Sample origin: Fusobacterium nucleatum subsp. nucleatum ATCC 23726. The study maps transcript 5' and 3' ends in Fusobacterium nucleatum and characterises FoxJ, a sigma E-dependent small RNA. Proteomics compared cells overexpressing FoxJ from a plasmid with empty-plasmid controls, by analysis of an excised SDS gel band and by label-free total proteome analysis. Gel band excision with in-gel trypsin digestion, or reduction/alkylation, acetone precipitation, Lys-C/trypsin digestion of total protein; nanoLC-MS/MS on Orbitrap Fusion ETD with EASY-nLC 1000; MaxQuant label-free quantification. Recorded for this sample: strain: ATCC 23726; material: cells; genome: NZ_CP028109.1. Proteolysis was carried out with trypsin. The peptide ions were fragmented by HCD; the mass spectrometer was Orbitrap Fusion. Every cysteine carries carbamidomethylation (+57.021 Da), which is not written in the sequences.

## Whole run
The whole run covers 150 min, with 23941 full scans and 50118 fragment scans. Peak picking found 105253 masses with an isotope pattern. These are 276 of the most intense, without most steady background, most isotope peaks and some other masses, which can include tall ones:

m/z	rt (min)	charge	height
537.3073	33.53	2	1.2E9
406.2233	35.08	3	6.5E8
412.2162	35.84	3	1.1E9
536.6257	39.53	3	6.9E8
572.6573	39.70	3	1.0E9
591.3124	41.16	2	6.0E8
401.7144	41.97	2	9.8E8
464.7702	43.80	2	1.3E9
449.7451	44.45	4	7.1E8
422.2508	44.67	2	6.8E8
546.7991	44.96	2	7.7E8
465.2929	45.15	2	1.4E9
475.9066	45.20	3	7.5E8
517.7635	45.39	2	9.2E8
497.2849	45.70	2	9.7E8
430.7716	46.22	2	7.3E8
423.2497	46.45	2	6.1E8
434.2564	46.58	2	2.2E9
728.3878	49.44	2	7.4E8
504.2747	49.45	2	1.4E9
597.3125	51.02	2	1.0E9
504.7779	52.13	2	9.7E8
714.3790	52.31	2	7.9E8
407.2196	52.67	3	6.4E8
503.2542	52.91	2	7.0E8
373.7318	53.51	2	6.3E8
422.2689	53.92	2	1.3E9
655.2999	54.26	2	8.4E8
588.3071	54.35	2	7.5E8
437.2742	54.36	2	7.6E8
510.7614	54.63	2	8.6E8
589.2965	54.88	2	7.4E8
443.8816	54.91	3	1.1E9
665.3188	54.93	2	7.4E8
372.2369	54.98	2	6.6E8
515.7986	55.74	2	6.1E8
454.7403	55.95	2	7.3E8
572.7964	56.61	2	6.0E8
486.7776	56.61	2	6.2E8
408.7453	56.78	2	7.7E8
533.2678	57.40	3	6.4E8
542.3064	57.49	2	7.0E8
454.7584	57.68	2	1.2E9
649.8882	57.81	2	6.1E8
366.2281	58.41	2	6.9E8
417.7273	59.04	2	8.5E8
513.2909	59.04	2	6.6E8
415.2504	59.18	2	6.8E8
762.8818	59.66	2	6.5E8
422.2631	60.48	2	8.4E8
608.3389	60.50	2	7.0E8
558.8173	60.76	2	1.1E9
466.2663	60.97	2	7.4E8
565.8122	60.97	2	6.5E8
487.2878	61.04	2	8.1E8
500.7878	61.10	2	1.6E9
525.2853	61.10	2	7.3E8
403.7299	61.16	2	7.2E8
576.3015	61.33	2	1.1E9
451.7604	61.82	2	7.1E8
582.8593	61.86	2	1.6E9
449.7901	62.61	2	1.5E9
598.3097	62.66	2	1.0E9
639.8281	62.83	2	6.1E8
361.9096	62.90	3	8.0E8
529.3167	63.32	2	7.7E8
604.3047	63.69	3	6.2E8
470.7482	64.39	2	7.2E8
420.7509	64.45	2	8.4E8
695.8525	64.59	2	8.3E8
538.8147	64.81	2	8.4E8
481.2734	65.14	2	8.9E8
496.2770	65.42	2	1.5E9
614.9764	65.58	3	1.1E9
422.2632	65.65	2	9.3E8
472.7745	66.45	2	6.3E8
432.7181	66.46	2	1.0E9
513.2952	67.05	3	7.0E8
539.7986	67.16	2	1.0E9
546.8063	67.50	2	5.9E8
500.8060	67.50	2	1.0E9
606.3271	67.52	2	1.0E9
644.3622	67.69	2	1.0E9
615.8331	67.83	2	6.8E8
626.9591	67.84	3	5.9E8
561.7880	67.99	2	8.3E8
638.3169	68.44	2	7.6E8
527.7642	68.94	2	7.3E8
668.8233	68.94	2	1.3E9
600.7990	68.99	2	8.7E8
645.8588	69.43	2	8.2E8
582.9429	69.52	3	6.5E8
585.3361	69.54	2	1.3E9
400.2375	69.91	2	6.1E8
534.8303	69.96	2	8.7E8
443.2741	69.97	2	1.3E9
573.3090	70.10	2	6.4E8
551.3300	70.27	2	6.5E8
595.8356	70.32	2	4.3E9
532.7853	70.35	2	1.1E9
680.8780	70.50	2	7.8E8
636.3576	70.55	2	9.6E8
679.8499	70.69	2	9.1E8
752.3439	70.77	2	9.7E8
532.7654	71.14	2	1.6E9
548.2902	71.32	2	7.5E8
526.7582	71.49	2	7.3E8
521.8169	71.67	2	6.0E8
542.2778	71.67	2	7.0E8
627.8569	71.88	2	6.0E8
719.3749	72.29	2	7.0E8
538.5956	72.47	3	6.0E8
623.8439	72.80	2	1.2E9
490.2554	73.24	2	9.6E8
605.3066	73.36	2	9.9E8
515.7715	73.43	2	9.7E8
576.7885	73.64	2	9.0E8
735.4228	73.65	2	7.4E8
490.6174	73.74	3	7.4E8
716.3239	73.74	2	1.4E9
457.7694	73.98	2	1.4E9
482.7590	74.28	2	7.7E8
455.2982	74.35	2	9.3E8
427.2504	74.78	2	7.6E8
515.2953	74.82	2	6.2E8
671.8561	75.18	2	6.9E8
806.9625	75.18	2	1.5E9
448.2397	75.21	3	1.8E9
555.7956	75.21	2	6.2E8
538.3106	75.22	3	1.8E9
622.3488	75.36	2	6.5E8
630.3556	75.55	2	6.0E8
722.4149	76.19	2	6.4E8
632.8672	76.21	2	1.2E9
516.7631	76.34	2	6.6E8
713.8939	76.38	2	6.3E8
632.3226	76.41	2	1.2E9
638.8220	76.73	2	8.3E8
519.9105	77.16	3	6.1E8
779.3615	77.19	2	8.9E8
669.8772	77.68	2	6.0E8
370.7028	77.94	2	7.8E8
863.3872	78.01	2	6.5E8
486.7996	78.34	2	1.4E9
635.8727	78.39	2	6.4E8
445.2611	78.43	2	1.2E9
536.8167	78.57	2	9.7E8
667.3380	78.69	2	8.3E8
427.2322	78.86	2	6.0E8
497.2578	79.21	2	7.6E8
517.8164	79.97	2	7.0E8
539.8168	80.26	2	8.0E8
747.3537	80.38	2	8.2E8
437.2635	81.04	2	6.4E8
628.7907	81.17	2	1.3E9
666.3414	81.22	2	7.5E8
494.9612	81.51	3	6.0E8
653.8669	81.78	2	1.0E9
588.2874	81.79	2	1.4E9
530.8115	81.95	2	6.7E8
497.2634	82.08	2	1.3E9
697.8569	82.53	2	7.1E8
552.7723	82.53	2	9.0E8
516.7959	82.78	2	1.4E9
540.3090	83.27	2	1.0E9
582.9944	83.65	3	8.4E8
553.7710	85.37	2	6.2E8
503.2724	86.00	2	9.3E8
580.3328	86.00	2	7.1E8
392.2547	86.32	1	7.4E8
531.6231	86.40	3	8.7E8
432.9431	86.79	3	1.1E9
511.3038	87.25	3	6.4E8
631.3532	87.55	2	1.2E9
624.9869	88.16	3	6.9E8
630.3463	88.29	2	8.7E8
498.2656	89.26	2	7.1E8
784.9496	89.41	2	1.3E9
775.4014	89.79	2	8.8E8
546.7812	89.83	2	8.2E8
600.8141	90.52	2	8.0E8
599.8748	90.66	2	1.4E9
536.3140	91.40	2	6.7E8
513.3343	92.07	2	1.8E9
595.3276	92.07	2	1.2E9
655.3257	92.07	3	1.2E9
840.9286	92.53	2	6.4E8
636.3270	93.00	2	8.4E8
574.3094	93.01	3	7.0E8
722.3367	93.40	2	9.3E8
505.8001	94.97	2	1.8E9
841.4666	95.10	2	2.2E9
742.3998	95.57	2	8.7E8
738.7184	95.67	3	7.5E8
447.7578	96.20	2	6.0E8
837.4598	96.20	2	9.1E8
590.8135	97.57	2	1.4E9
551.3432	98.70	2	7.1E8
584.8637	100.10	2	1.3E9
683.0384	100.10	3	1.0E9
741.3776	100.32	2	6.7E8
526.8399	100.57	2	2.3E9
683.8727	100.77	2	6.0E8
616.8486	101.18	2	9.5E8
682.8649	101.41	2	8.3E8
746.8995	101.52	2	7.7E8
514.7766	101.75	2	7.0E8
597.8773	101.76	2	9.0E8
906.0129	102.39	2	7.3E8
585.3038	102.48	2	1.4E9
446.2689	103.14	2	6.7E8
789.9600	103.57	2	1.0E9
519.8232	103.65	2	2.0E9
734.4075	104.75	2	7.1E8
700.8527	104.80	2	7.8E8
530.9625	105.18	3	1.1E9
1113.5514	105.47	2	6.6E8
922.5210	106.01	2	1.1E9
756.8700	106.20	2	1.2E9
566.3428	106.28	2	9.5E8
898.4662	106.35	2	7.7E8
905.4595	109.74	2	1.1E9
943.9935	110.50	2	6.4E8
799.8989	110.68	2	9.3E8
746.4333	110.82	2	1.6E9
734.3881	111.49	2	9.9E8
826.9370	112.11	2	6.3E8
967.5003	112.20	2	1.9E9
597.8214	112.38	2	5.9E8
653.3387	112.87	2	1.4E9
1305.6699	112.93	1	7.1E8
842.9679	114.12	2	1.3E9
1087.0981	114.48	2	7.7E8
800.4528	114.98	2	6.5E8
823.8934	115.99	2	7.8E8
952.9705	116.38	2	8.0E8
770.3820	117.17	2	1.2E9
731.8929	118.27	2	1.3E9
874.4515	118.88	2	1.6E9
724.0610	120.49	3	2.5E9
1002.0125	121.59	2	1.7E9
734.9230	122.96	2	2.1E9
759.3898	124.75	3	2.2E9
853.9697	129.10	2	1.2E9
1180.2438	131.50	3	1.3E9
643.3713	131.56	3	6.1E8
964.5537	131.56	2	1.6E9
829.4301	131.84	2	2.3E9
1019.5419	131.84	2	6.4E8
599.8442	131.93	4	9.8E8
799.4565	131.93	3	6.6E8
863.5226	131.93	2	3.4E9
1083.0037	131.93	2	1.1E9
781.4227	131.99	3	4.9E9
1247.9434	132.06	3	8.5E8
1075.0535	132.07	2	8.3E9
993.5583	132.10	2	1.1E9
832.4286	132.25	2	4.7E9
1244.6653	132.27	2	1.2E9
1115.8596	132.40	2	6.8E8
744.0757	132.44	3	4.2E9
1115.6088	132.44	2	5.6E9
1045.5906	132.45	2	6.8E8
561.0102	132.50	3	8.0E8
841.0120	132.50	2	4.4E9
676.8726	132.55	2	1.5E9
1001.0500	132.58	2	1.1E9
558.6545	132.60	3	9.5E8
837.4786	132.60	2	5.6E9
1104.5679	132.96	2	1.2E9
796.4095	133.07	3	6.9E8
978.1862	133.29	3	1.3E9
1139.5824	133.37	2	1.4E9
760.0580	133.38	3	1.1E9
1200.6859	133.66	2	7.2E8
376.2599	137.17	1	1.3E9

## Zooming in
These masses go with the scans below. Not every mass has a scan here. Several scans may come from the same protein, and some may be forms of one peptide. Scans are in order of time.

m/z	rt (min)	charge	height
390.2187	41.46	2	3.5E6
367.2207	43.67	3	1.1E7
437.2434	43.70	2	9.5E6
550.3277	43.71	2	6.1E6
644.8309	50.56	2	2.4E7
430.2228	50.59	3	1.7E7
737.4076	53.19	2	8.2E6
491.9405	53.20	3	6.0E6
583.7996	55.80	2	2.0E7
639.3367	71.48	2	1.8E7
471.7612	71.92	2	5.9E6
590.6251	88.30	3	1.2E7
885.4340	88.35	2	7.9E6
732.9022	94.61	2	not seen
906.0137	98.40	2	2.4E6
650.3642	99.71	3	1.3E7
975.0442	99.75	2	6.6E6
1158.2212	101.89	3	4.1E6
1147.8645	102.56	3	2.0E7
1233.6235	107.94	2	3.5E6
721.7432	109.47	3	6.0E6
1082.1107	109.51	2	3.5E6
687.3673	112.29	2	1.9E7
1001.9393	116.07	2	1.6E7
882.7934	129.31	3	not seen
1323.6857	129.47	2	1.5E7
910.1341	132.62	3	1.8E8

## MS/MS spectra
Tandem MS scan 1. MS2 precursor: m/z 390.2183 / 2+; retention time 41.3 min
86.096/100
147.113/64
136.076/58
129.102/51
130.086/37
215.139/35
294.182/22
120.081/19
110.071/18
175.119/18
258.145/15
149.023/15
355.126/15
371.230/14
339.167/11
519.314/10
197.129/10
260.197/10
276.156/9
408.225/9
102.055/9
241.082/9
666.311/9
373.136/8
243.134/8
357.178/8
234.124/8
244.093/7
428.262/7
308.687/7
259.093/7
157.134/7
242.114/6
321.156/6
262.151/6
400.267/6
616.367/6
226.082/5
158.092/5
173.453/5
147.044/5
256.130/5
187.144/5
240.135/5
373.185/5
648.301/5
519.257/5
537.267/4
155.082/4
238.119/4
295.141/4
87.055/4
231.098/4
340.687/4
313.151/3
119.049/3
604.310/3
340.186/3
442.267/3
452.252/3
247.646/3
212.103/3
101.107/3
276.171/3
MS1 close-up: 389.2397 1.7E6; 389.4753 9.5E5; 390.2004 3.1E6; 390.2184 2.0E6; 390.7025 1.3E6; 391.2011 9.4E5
Ions assigned:
m/z 86.096: Imm-L/I
m/z 101.107: Imm-K
m/z 129.102: y1-18
m/z 130.086: y1-17
m/z 136.076: Imm-Y
m/z 147.113: y1
m/z 238.119: int PGT-18
m/z 256.130: int PGT
m/z 260.197: y2
m/z 308.687: y6(2+)
m/z 357.178: int PGTT
m/z 519.314: y5
m/z 616.367: y6
Candidates, best first:
#1 YPGTTIK - 60%

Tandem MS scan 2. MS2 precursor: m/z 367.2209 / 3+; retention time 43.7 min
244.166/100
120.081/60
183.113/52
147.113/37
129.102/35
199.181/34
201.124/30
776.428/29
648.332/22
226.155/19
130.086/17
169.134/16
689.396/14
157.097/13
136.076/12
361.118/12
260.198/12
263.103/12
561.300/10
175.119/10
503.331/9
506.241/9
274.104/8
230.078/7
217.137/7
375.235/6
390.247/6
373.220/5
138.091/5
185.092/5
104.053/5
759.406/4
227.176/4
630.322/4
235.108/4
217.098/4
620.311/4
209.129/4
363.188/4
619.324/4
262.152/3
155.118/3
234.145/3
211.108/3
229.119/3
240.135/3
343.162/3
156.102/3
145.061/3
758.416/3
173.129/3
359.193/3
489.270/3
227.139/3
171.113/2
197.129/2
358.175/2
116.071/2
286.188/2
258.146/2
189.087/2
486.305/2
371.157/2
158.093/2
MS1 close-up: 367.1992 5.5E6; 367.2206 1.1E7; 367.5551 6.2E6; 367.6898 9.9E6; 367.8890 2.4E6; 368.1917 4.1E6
Ions assigned:
m/z 129.102: y1-18
m/z 130.086: y1-17
m/z 147.113: y1
m/z 199.181: a2
m/z 227.176: b2
m/z 274.104: int SGE
m/z 286.188: y2-17
m/z 371.157: int PSGE
m/z 373.220: y3-17
m/z 390.247: y3
m/z 486.305: y4-17
m/z 503.331: y4
m/z 689.396: y6
m/z 758.416: y7-18
m/z 759.406: y7-17
m/z 776.428: y7
Candidates, best first:
#1 IIPSGEISRK - 99%

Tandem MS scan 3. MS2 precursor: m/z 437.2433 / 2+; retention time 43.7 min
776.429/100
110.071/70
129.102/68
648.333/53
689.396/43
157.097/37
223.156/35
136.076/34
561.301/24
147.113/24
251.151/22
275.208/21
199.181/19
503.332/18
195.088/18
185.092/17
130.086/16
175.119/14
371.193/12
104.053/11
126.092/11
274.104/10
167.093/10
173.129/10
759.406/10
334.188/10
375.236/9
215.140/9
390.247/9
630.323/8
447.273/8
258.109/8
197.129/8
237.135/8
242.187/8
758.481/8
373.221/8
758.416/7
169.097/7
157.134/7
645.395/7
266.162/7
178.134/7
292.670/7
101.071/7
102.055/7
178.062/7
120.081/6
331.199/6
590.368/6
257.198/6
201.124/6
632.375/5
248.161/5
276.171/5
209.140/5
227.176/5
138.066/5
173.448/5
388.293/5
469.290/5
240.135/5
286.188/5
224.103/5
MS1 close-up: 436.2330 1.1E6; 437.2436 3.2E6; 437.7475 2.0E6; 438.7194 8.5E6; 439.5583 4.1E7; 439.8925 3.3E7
Relative to scan 2, this peptide measures about 226.17 Da lighter. The two peak together, so the shorter may have broken off the longer in the ion source. Shared peaks include scan 2's y1, y3, y4, y6 and y7.
Ions assigned:
m/z 102.055: Imm-E
m/z 129.102: y1-18
m/z 130.086: y1-17
m/z 147.113: y1
m/z 157.097: a2
m/z 185.092: b2
m/z 224.103: b3-18
m/z 274.104: int SGE
m/z 286.188: y2-17
m/z 373.221: y3-17
m/z 390.247: y3
m/z 503.332: y4
m/z 632.375: y5
m/z 689.396: y6
m/z 758.416: y7-18
m/z 759.406: y7-17
m/z 776.429: y7
Candidates, best first:
#1 PSGEISRK - 99%

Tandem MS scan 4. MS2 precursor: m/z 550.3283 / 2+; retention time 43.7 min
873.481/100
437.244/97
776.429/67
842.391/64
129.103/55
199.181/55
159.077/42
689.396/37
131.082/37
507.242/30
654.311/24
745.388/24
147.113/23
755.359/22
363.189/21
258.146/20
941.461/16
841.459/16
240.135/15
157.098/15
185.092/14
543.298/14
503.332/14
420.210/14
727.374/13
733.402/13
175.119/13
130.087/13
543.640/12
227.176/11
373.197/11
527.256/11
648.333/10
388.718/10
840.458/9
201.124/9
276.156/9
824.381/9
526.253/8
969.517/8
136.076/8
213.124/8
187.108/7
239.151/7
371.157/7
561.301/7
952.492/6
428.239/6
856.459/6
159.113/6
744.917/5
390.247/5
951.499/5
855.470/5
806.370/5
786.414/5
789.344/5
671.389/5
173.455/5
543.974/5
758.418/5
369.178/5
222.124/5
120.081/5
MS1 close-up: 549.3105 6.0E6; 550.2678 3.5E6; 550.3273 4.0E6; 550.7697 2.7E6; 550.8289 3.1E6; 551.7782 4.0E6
Same neutral mass as scan 2, in a different charge state and at about the same time. The peaks in common include that scan's b2, y1, y3, y4, y6 and y7.
Ions assigned:
m/z 129.103: y1-18
m/z 130.087: y1-17
m/z 147.113: y1
m/z 157.098: int PS-28
m/z 185.092: int PS
m/z 199.181: a2
m/z 201.124: int IS
m/z 227.176: b2
m/z 371.157: int PSGE
m/z 388.718: y7(2+)
m/z 390.247: y3
m/z 428.239: y8-18(2+)
m/z 437.244: y8(2+)
m/z 503.332: y4
m/z 671.389: y6-18
m/z 689.396: y6
m/z 758.418: y7-18
m/z 776.429: y7
m/z 855.470: y8-18
m/z 856.459: y8-17
m/z 873.481: y8
Candidates, best first:
#1 IIPSGEISRK - 99%
Likely interfering peptide: SAVSTFSGSEK, 2+, precursor 550.27. Ions: b2 159.077, b3 258.146, y2 276.156, y3 363.189, y4 420.210, y5 507.242, y6 654.311, y7 755.359, b9 824.381, y8 842.391, y9 941.461

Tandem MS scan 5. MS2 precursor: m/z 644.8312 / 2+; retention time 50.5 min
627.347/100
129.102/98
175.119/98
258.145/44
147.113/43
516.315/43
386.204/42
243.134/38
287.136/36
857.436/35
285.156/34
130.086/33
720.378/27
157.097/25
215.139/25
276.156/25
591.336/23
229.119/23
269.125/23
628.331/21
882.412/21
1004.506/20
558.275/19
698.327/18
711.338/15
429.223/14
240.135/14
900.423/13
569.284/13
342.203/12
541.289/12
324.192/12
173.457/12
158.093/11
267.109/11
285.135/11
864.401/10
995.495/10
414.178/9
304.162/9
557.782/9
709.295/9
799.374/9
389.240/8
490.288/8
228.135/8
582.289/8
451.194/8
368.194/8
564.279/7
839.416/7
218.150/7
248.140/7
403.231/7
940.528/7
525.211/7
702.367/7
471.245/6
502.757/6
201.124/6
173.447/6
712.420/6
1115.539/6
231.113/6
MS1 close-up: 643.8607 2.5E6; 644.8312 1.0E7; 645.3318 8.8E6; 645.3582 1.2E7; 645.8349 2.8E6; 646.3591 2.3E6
Ions assigned:
m/z 129.102: a2
m/z 130.086: y1-17
m/z 147.113: y1
m/z 157.097: b2
m/z 215.139: int TI
m/z 228.135: int VQ
m/z 243.134: int IE
m/z 258.145: y2-18
m/z 267.109: int HE
m/z 276.156: y2
m/z 285.135: int FH
m/z 285.156: b3
m/z 389.240: y3
m/z 414.178: int FHE
m/z 429.223: y7(2+)
m/z 490.288: y4
m/z 502.757: y8(2+)
m/z 541.289: a5
m/z 557.782: y9-18(2+)
m/z 558.275: y9-17(2+)
m/z 569.284: b5
m/z 591.336: y5
m/z 698.327: b6
m/z 702.367: y6-18
m/z 720.378: y6
m/z 799.374: b7
m/z 857.436: y7
m/z 882.412: b8-18
m/z 900.423: b8
m/z 995.495: b9-18
m/z 1004.506: y8
m/z 1115.539: y9-17
Candidates, best first:
#1 GVQFHETTIEK - 99%

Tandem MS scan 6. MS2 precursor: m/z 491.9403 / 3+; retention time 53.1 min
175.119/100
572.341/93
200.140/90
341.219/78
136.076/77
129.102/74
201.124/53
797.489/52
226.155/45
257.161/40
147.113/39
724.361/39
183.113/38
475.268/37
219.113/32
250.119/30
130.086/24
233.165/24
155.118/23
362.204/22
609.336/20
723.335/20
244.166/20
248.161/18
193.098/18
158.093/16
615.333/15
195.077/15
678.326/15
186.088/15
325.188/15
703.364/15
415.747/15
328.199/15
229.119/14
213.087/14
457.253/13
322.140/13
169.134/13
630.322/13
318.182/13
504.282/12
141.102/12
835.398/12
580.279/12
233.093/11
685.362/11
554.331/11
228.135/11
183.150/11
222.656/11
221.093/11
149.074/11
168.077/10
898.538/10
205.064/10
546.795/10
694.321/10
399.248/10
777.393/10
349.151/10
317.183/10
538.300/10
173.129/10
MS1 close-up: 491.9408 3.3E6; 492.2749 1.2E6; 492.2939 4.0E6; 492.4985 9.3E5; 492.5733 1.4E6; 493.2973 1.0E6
Ions assigned:
m/z 129.102: y1-18
m/z 130.086: y1-17
m/z 136.076: Imm-Y
m/z 147.113: y1
m/z 200.140: a2
m/z 228.135: b2
m/z 248.161: y2
m/z 322.140: int GYT
m/z 325.188: int PIN
m/z 328.199: a3
m/z 349.151: int QGY
m/z 362.204: y3
m/z 399.248: y7(2+)
m/z 554.331: y5-18
m/z 572.341: y5
m/z 615.333: y11-17(2+)
m/z 797.489: y7
m/z 898.538: y8
Candidates, best first:
#1 NLQGYTPKPINTK - 99%

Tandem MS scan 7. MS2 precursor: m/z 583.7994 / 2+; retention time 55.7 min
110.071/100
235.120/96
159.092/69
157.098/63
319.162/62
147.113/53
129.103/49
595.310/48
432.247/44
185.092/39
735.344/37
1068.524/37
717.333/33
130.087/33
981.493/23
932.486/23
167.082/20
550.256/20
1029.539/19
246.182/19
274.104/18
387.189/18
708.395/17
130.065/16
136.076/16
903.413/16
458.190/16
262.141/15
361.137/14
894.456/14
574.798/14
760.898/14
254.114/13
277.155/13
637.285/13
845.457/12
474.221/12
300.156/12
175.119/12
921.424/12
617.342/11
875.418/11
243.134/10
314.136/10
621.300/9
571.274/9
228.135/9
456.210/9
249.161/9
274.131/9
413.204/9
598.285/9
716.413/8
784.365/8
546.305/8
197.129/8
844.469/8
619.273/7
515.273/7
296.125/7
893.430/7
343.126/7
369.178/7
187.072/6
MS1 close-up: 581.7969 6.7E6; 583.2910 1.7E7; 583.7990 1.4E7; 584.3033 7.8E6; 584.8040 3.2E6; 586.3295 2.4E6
Ions assigned:
m/z 110.071: Imm-H
m/z 129.103: y1-18
m/z 130.087: y1-17
m/z 147.113: y1
m/z 157.098: int PS-28
m/z 159.092: Imm-W
m/z 167.082: int PS-18
m/z 185.092: int PS
m/z 235.120: b2
m/z 246.182: y2
m/z 296.125: int PSE-18
m/z 300.156: int EVA
m/z 314.136: int PSE
m/z 387.189: int SEVA
m/z 413.204: int PSEV
m/z 515.273: y9(2+)
m/z 546.305: y4
m/z 574.798: prec-18(2+)
m/z 598.285: int PSEVAN
m/z 617.342: y5
m/z 621.300: b6
m/z 716.413: y6
m/z 717.333: b7-18
m/z 735.344: b7
m/z 845.457: y7
m/z 893.430: a8
m/z 903.413: b8-18
m/z 921.424: b8
m/z 932.486: y8
m/z 1029.539: y9
Candidates, best first:
#1 HPSEVANWVK - 99%

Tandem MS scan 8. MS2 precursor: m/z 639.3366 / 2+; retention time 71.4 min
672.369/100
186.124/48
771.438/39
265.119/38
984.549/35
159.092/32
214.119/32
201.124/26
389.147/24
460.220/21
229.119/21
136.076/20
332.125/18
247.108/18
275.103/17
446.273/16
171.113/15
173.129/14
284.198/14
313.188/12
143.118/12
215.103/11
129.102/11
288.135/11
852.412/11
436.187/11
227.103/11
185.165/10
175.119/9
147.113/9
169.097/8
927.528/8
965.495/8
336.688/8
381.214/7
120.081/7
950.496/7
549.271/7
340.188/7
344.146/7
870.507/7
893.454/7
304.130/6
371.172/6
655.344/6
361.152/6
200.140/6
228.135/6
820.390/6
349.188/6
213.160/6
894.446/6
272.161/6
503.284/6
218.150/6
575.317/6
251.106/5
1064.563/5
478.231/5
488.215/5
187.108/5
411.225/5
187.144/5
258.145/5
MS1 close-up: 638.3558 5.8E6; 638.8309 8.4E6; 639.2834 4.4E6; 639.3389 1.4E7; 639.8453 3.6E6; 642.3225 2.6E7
Ions assigned:
m/z 129.102: y1-18
m/z 136.076: Imm-Y
m/z 147.113: y1
m/z 186.124: a2
m/z 214.119: b2
m/z 258.145: y2-18
m/z 313.188: b3
m/z 503.284: y4
m/z 852.412: y7
m/z 965.495: y8
m/z 1064.563: y9
Candidates, best first:
#1 NVVLGYENIEK - 80%

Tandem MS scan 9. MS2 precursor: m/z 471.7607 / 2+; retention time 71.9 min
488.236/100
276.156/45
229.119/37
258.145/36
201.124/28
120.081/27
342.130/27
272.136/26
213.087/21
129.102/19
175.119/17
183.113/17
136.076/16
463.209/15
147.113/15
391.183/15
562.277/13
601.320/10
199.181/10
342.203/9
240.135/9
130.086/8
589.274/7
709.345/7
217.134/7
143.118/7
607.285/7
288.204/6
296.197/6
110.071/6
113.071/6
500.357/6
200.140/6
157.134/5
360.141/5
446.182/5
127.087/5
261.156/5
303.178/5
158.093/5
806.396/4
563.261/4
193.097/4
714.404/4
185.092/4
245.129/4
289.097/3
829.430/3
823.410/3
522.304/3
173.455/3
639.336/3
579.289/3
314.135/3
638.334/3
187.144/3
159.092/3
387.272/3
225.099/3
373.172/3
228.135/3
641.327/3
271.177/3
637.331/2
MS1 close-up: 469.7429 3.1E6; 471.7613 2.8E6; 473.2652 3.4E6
Ions assigned:
m/z 129.102: y1-18
m/z 130.086: y1-17
m/z 147.113: y1
m/z 185.092: int PD-28
m/z 201.124: a2
m/z 213.087: int PD
m/z 229.119: b2
m/z 258.145: y2-18
m/z 276.156: y2
m/z 342.130: int PDE
m/z 342.203: b3
m/z 373.172: y3-18
m/z 391.183: y3
m/z 488.236: y4
m/z 601.320: y5
m/z 714.404: y6
m/z 829.430: y7
Candidates, best first:
#1 LDLIPDEK - 99%

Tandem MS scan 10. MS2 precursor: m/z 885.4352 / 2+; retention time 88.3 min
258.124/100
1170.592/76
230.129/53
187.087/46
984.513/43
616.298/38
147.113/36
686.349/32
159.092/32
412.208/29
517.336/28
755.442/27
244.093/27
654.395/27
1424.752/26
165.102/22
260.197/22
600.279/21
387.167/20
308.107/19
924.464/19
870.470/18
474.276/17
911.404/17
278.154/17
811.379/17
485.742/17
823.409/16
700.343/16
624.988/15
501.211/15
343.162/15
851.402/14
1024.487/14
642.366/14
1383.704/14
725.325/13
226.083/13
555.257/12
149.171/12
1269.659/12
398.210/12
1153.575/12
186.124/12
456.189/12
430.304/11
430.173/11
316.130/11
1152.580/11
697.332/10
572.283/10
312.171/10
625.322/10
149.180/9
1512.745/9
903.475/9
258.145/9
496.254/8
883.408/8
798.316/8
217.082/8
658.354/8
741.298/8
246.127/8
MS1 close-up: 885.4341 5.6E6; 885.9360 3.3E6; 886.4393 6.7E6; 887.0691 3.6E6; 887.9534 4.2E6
Ions assigned:
m/z 147.113: y1
m/z 159.092: Imm-W
m/z 217.082: int DT
m/z 226.083: int EN-18
m/z 230.129: a2
m/z 244.093: int EN
m/z 258.124: b2
m/z 258.145: int SGI
m/z 260.197: y2
m/z 316.130: int WE
m/z 343.162: int ENV
m/z 387.167: b3
m/z 430.173: int WEN
m/z 430.304: y4
m/z 501.211: b4
m/z 517.336: y5
m/z 572.283: a5
m/z 600.279: b5
m/z 654.395: y6
m/z 755.442: y7
m/z 870.470: y8
m/z 984.513: y9
m/z 1152.580: y10-18
m/z 1153.575: y10-17
m/z 1170.592: y10
m/z 1269.659: y11
m/z 1383.704: y12
m/z 1512.745: y13
Candidates, best first:
#1 AWENVWNDTHSGILK - 99%

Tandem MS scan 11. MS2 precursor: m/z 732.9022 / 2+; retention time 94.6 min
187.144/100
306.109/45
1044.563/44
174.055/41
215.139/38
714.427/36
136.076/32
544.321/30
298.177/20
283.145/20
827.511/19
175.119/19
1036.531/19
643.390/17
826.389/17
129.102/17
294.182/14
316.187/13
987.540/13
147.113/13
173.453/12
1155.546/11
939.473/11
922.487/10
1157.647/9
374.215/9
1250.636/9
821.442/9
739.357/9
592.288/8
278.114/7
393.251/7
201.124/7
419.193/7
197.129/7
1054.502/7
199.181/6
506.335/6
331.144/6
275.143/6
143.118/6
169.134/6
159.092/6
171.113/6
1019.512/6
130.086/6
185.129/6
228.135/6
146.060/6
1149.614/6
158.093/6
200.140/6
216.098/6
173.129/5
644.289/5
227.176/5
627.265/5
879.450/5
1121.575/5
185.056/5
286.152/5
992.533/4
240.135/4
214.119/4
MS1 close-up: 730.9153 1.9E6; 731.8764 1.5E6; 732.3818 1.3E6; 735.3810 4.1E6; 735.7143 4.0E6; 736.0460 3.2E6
Ions assigned:
m/z 129.102: y1-18
m/z 130.086: y1-17
m/z 147.113: y1
m/z 187.144: a2
m/z 197.129: b2-18
m/z 215.139: b2
m/z 294.182: y2
m/z 298.177: b3-18
m/z 316.187: b3
m/z 393.251: y3
m/z 506.335: y4
m/z 821.442: y7
m/z 922.487: y8
m/z 1019.512: y9-17
m/z 1036.531: y9
m/z 1149.614: y10
Candidates, best first:
#1 TLTINTGEELVFK - 99%

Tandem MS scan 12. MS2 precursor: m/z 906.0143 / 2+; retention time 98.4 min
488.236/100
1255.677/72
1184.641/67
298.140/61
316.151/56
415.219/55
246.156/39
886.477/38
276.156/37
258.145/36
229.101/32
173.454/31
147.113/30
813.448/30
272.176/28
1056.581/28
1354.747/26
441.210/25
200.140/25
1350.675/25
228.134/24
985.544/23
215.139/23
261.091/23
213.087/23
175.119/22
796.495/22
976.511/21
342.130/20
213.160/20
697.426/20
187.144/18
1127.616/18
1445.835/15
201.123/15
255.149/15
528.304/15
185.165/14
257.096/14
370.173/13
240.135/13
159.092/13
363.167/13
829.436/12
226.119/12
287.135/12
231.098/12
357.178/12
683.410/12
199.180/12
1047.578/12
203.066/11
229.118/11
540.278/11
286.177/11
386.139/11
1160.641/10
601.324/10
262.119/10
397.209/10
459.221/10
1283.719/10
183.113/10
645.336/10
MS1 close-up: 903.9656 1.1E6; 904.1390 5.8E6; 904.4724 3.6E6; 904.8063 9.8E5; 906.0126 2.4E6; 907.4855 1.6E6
Relative to scan 9, this peptide measures about 868.51 Da heavier. The peaks in common include that scan's y1, y2, y4, y5 and y7.
Ions assigned:
m/z 147.113: y1
m/z 203.066: b2
m/z 258.145: y2-18
m/z 276.156: y2
m/z 298.140: b3-18
m/z 316.151: b3
m/z 342.130: int PDE
m/z 397.209: b4-18
m/z 415.219: b4
m/z 488.236: y4
m/z 528.304: b5
m/z 601.324: y5
m/z 829.436: y7
m/z 1283.719: y11
Candidates, best first:
#1 DSIVIVNKLDLIPDEK - 99%

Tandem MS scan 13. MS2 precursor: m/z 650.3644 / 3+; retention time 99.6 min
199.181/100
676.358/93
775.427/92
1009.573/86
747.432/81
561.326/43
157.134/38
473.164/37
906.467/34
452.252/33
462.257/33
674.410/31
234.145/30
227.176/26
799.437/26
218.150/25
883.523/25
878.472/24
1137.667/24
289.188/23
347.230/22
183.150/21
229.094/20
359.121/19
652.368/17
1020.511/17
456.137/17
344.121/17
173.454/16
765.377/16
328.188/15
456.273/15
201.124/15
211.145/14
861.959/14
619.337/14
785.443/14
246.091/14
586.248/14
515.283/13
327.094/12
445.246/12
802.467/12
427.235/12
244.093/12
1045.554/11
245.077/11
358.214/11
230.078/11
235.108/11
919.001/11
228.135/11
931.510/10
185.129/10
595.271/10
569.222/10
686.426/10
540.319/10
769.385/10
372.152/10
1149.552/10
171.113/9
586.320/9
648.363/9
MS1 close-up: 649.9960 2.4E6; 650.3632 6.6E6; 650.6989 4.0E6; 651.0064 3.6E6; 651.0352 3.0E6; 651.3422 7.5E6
Ions assigned:
m/z 199.181: a2
m/z 201.124: y2-17
m/z 218.150: y2
m/z 227.176: b2
m/z 289.188: y3
m/z 344.121: int NND
m/z 358.214: int PIF
m/z 359.121: int NDE
m/z 445.246: int PIFS
m/z 452.252: y4
m/z 473.164: int NNDE
m/z 652.368: y6
m/z 799.437: y7
m/z 861.959: y15(2+)
m/z 1009.573: y9
m/z 1137.667: y10
Candidates, best first:
#1 ILNNDEIKPIFSIYAAK - 99%

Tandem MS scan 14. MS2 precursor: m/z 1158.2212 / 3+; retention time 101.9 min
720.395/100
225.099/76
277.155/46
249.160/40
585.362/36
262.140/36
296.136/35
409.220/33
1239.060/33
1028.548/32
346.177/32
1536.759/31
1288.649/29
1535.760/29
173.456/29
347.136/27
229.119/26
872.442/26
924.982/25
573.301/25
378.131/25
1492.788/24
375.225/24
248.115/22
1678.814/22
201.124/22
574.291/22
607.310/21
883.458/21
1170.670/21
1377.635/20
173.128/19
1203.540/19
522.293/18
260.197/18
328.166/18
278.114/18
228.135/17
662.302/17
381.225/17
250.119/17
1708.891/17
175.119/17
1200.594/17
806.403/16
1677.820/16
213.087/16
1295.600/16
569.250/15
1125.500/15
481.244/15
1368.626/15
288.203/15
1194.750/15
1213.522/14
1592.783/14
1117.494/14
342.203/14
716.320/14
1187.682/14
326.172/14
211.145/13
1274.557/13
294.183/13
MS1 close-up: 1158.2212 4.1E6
Ions assigned:
m/z 225.099: b2
m/z 262.140: y2
m/z 296.136: b3
m/z 328.166: int PTF-18
m/z 346.177: int PTF
m/z 375.225: y3
m/z 381.225: a4
m/z 409.220: b4
m/z 522.293: y4
m/z 569.250: b5
m/z 574.291: int PTFID
m/z 716.320: b6
m/z 720.395: y6
m/z 883.458: y7
m/z 1125.500: b19(2+)
m/z 1239.060: b21(2+)
m/z 1274.557: b11
m/z 1295.600: b22(2+)
m/z 1368.626: b23-17(2+)
Candidates, best first:
#1 HSAICFETQEAPSLYRDEDINIYPTFIDK - 90%

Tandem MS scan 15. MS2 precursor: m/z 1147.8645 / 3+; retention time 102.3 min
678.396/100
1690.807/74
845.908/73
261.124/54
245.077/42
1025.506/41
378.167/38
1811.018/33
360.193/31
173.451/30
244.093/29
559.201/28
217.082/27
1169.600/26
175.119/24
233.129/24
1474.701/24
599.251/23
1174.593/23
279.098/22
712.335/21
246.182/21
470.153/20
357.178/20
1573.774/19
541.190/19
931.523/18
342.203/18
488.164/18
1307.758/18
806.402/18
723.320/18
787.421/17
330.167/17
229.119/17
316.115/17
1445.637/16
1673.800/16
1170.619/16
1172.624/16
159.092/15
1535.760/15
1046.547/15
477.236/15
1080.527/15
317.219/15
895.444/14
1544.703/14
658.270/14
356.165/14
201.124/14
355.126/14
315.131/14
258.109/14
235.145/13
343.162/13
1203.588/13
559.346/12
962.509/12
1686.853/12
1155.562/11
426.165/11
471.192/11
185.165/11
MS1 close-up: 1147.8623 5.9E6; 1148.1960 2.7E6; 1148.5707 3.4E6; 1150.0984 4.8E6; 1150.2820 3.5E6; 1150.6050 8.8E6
Ions assigned: no ion series assigned
Candidates, best first: no confident match
Part of the spectrum fits: DEAGDAVDYVVEQPYVPFGNNDDRTDELAVK, 3+, precursor 1147.53. Ions: b2 245.077, y2 246.182, b3 316.115, y3 317.219, b5 488.164, b6 559.201, y5 559.346, b7 658.270, y8 931.523, y9 1046.547, y15 1690.807

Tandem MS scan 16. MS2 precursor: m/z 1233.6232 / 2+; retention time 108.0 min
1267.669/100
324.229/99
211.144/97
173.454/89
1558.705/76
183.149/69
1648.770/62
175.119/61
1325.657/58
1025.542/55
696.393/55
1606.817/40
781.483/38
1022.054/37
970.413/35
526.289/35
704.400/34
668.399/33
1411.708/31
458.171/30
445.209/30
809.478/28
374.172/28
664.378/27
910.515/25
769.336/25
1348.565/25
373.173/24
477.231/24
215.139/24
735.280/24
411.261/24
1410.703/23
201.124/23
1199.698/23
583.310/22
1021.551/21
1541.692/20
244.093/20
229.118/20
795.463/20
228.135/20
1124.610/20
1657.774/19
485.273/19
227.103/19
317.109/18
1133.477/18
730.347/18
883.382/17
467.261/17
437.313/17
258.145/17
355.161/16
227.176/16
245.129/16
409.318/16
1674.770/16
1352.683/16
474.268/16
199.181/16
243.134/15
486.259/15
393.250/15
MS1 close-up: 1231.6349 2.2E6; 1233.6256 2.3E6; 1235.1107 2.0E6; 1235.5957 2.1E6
Ions assigned:
m/z 183.149: a2
m/z 211.144: b2
m/z 258.145: y2-18
m/z 324.229: b3
m/z 373.173: y3-17
m/z 409.318: a4
m/z 411.261: int PLLS
m/z 437.313: b4
m/z 477.231: y4
m/z 526.289: int PLLSD
m/z 583.310: int PLLSDG
m/z 668.399: a7
m/z 696.393: b7
m/z 769.336: y6
m/z 781.483: a8
m/z 809.478: b8
m/z 883.382: y7
m/z 970.413: y8
m/z 1133.477: y9
m/z 1348.565: y11
m/z 1558.705: y13
m/z 1657.774: y14
Candidates, best first:
#1 LPLLSDGIVPISQYSNYESNEK - 99%

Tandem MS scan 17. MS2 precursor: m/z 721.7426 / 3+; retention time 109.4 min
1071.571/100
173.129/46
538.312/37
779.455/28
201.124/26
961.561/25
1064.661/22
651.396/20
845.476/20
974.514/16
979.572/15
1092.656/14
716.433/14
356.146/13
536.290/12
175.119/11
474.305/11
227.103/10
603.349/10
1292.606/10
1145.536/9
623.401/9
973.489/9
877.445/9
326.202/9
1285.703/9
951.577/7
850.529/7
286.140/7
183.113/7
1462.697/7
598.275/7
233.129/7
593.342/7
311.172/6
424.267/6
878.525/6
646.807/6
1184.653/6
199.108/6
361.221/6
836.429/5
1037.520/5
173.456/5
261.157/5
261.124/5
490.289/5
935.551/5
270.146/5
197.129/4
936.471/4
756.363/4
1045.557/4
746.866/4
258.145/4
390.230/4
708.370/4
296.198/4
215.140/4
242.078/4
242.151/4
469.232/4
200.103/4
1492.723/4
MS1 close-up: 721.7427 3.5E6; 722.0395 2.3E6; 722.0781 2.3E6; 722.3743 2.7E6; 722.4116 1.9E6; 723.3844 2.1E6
Ions assigned:
m/z 173.129: int VT-28
m/z 175.119: y1
m/z 183.113: int VT-18
m/z 197.129: int TL-18
m/z 199.108: int PE-28
m/z 201.124: int VT
m/z 215.140: int TL
m/z 227.103: int PE
m/z 242.151: int IQ
m/z 326.202: b6(2+)
m/z 356.146: int PEE
m/z 361.221: y3
m/z 390.230: b7(2+)
m/z 424.267: b4
m/z 469.232: int LPEE
m/z 474.305: y4
m/z 490.289: b9(2+)
m/z 536.290: y9(2+)
m/z 538.312: b5
m/z 598.275: int PEEIE
m/z 603.349: y5
m/z 623.401: a6
m/z 651.396: b6
m/z 716.433: y6
m/z 779.455: b7
m/z 845.476: y7
m/z 850.529: a8
m/z 878.525: b8
m/z 951.577: a9
m/z 961.561: b9-18
m/z 974.514: y8
m/z 979.572: b9
m/z 1064.661: a10
m/z 1071.571: y9
m/z 1092.656: b10
m/z 1184.653: y10
m/z 1285.703: y11
Candidates, best first:
#1 RGPLNIQVTLPEEIEISVR - 99%

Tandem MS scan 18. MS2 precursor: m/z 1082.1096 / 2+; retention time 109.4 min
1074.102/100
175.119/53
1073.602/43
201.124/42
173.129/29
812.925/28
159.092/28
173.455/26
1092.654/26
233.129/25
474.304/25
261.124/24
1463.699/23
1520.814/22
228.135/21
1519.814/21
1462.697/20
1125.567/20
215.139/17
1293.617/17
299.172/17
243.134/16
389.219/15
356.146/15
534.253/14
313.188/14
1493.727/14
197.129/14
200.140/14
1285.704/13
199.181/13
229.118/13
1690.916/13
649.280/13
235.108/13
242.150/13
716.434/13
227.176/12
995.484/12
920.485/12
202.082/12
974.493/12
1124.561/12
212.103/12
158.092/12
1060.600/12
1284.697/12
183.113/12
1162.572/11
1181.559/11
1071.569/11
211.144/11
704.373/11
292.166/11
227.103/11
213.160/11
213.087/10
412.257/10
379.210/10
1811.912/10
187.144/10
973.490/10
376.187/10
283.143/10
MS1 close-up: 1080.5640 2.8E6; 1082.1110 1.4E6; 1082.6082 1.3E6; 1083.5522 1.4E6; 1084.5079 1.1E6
The same neutral mass as scan 17, in a different charge state and at about the same time. Recurring here: scan 17's b10, y1, y4, y6, y9 and y11.
Ions assigned:
m/z 158.092: y1-17
m/z 175.119: y1
m/z 474.304: y4
m/z 716.434: y6
m/z 1071.569: y9
m/z 1073.602: prec-17(2+)
m/z 1074.102: prec-17(2+) M+1
m/z 1092.654: b10
m/z 1285.704: y11
Candidates, best first:
#1 RGPLNIQVTLPEEIEISVR - 90%

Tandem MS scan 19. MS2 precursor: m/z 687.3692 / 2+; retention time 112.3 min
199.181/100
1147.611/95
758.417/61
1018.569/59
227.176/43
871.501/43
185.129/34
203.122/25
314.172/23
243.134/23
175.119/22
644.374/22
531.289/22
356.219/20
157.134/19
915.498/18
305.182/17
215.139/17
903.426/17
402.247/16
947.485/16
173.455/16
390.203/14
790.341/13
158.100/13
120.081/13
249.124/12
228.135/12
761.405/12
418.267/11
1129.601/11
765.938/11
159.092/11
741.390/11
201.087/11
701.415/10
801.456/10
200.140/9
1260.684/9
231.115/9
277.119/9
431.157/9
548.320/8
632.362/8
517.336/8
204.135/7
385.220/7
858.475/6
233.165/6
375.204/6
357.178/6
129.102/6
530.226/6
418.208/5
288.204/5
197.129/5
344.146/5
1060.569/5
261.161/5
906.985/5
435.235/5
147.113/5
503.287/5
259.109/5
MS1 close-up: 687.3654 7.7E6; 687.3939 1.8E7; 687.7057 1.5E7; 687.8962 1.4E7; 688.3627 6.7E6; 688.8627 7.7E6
Ions assigned:
m/z 129.102: y1-18
m/z 147.113: y1
m/z 157.134: a2
m/z 159.092: Imm-W
m/z 185.129: b2
m/z 204.135: y2
m/z 305.182: y3
m/z 314.172: b3
m/z 418.267: y4
m/z 517.336: y5
m/z 632.362: y6
m/z 761.405: y7
m/z 947.485: y8
m/z 1060.569: y9
Candidates, best first:
#1 IAELWEDVLTGK - 99%
Likely interfering peptide: IIEFLNLENIR, 2+, precursor 687.39. Ions: y1 175.119, b2 227.176, y2 288.204, b3 356.219, y3 402.247, b4 503.287, y4 531.289, y5 644.374, y6 758.417, y7 871.501, y8 1018.569, y9 1147.611

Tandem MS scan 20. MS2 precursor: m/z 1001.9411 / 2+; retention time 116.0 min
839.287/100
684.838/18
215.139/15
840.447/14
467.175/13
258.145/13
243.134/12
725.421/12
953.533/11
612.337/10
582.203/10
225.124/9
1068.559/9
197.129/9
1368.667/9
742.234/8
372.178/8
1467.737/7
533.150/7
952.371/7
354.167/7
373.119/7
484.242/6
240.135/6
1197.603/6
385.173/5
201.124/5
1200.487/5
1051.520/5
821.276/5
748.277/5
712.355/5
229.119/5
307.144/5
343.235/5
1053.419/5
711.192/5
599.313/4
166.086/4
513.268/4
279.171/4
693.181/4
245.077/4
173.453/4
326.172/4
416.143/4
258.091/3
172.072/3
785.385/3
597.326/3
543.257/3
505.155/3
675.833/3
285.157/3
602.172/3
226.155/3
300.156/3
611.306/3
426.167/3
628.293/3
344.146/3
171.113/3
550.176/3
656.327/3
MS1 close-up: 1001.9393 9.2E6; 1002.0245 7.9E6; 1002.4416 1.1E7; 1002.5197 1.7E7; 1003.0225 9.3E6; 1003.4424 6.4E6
Ions assigned:
m/z 171.113: int LG
m/z 172.072: int GN
m/z 215.139: a2
m/z 225.124: b2-18
m/z 243.134: b2
m/z 258.091: int PC
m/z 285.157: int LGN
m/z 300.156: int ELG
m/z 307.144: y2
m/z 354.167: b3-18
m/z 372.178: b3
m/z 373.119: int PCD
m/z 467.175: y3
m/z 533.150: int PCDC
m/z 582.203: y4
m/z 656.327: b6
m/z 693.181: int PCDCC
m/z 742.234: y5
m/z 785.385: b7-18
m/z 821.276: y6-18
m/z 839.287: y6
m/z 952.371: y7
m/z 1051.520: b9
m/z 1053.419: y8
m/z 1200.487: y9
Candidates, best first:
#1 ELELGNFFTIPCDCCK - 99%

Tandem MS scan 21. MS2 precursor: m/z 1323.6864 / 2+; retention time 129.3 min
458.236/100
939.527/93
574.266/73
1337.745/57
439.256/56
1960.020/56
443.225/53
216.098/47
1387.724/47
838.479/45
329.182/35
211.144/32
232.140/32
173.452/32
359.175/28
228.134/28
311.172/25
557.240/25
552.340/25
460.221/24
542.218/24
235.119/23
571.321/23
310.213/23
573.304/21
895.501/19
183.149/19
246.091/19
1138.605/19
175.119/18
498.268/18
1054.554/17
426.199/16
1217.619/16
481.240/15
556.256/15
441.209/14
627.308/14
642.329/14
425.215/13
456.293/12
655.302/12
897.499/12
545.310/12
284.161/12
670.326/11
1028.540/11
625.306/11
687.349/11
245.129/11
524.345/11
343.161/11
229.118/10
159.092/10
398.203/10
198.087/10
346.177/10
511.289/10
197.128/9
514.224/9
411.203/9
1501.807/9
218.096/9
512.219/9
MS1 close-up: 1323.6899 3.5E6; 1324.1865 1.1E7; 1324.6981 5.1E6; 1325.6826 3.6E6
Ions assigned:
m/z 175.119: y1
m/z 183.149: int IP-28
m/z 198.087: b2-18
m/z 211.144: int IP
m/z 216.098: b2
m/z 218.096: int NM-28
m/z 228.134: int LN
m/z 232.140: y2
m/z 245.129: int PF
m/z 246.091: int NM
m/z 311.172: b3-18
m/z 329.182: b3
m/z 346.177: int PFT
m/z 359.175: int LNM
m/z 425.215: b4-18
m/z 426.199: b4-17
m/z 441.209: y4-17
m/z 443.225: b4
m/z 458.236: y4
m/z 460.221: int TLNM
m/z 556.256: b5-18
m/z 557.240: b5-17
m/z 571.321: y5
m/z 573.304: int PFTNI
m/z 574.266: b5
m/z 670.326: b6-17
m/z 687.349: b6
m/z 838.479: y8
m/z 939.527: y9
m/z 1028.540: y19-17(2+)
m/z 1054.554: y10
m/z 1217.619: y11
m/z 1387.724: y13
m/z 1960.020: y18
Candidates, best first:
#1 NTLNMIPFTNIGLYDTPGLIPEGR - 99%

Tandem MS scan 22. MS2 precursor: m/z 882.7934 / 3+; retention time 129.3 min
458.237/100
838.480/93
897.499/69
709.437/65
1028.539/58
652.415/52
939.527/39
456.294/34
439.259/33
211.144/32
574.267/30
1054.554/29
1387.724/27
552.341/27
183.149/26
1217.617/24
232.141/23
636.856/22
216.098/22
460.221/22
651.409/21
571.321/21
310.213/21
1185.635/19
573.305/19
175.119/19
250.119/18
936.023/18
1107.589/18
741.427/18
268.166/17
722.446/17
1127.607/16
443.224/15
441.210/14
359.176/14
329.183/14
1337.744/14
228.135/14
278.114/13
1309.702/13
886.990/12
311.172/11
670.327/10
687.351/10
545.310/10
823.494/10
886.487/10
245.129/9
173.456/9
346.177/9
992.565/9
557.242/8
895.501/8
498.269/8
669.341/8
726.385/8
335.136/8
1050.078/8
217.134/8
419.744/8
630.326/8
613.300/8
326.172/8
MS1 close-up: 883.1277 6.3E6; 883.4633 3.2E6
The same neutral mass as scan 21, at another charge and at about the same time. Shared peaks include scan 21's y2, y4, y5, y8, y9, y10, y11 and y13.
Ions assigned:
m/z 175.119: y1
m/z 183.149: int IP-28
m/z 211.144: int IP
m/z 216.098: b2
m/z 217.134: int PF-28
m/z 228.135: int LN
m/z 232.141: y2
m/z 245.129: int PF
m/z 268.166: int PGL
m/z 311.172: b3-18
m/z 329.183: b3
m/z 346.177: int PFT
m/z 359.176: int LNM
m/z 419.744: y8(2+)
m/z 441.210: y4-17
m/z 443.224: b4
m/z 458.237: y4
m/z 460.221: int TLNM
m/z 557.242: b5-17
m/z 571.321: y5
m/z 573.305: int PFTNI
m/z 574.267: b5
m/z 630.326: int PFTNIG
m/z 669.341: b6-18
m/z 670.327: b6-17
m/z 687.351: b6
m/z 741.427: y7
m/z 838.480: y8
m/z 939.527: y9
m/z 1028.539: y19-17(2+)
m/z 1054.554: y10
m/z 1217.617: y11
m/z 1387.724: y13
Candidates, best first:
#1 NTLNMIPFTNIGLYDTPGLIPEGR - 99%

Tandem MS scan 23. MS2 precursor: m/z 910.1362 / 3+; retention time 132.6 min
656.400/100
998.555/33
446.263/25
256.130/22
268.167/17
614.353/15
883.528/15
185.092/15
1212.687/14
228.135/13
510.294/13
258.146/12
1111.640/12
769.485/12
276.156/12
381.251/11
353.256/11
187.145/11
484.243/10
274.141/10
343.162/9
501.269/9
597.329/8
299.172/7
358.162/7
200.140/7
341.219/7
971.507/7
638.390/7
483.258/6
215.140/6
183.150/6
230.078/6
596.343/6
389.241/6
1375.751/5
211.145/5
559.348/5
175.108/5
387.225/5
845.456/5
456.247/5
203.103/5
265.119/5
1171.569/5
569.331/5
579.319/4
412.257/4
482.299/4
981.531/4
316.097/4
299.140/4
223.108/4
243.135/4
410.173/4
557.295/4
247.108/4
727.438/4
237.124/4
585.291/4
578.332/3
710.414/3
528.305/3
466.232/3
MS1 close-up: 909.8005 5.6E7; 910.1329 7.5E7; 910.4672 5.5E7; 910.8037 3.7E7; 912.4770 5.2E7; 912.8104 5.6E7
Ions assigned: no ion series assigned
Candidates, best first: unassigned
Part of the spectrum fits: TTALNILEDMSYYTIDNLPLGLEK, 3+, precursor 909.80. Ions: b2 203.103, b3 274.141, y2 276.156, b4 387.225, y3 389.241, y4 446.263, b5 501.269, y5 559.348, b6 614.353, y6 656.400, b7 727.438, y7 769.485, y8 883.528, b9 971.507, y9 998.555, y10 1111.640, y11 1212.687, y12 1375.751

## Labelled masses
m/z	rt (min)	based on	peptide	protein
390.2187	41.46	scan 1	YPGTTIK (uncertain)	yqeH, if the peptide is right
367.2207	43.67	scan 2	IIPSGEISRK	yqeH
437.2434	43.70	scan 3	PSGEISRK	yqeH
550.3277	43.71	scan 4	IIPSGEISRK	yqeH
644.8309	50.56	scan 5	GVQFHETTIEK	yqeH
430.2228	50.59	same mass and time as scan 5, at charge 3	GVQFHETTIEK	yqeH
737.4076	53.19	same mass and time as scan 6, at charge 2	NLQGYTPKPINTK	yqeH
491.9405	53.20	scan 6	NLQGYTPKPINTK	yqeH
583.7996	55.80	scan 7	HPSEVANWVK	yqeH
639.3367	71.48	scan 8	NVVLGYENIEK (uncertain)	Aldose 1-epimerase (D5RFI5), if the peptide is right
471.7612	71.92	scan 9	LDLIPDEK	yqeH
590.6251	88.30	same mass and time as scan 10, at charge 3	AWENVWNDTHSGILK	AraC family transcriptional regulator (D5RAQ1)
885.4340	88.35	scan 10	AWENVWNDTHSGILK	AraC family transcriptional regulator (D5RAQ1)
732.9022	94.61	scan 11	TLTINTGEELVFK	yqeH
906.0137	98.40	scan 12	DSIVIVNKLDLIPDEK	yqeH
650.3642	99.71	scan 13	ILNNDEIKPIFSIYAAK	yqeH
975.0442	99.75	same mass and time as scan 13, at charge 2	ILNNDEIKPIFSIYAAK	yqeH
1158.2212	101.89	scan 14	HSAICFETQEAPSLYRDEDINIYPTFIDK	Aldose 1-epimerase (D5RFI5)
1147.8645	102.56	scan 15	unassigned	-
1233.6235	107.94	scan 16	LPLLSDGIVPISQYSNYESNEK	AraC family transcriptional regulator (D5RAQ1)
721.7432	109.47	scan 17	RGPLNIQVTLPEEIEISVR	yqeH
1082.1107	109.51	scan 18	RGPLNIQVTLPEEIEISVR	yqeH
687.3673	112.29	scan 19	IAELWEDVLTGK	AraC family transcriptional regulator (D5RAQ1)
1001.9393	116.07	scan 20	ELELGNFFTIPCDCCK	yqeH
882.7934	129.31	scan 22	NTLNMIPFTNIGLYDTPGLIPEGR	yqeH
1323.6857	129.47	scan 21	NTLNMIPFTNIGLYDTPGLIPEGR	yqeH
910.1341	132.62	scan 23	unassigned	-

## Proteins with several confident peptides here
- Scans 2, 3, 4, 5, 6, 7, 9, 11, 12, 13, 17, 18, 20, 21 and 22: 12 peptides of Ribosome biogenesis GTPase YqeH (yqeH, D5RCM8). These scans cover residues 18-30, 96-121, 197-220, 233-242, 262-289, 292-307, 319-331 and 340-358 of its 366 residues. Scan 1 may belong here too.
- Scans 10, 16 and 19: 3 peptides of AraC family transcriptional regulator (HMPREF0397_0286, D5RAQ1). These scans cover residues 22-55 and 101-115 of its 145 residues.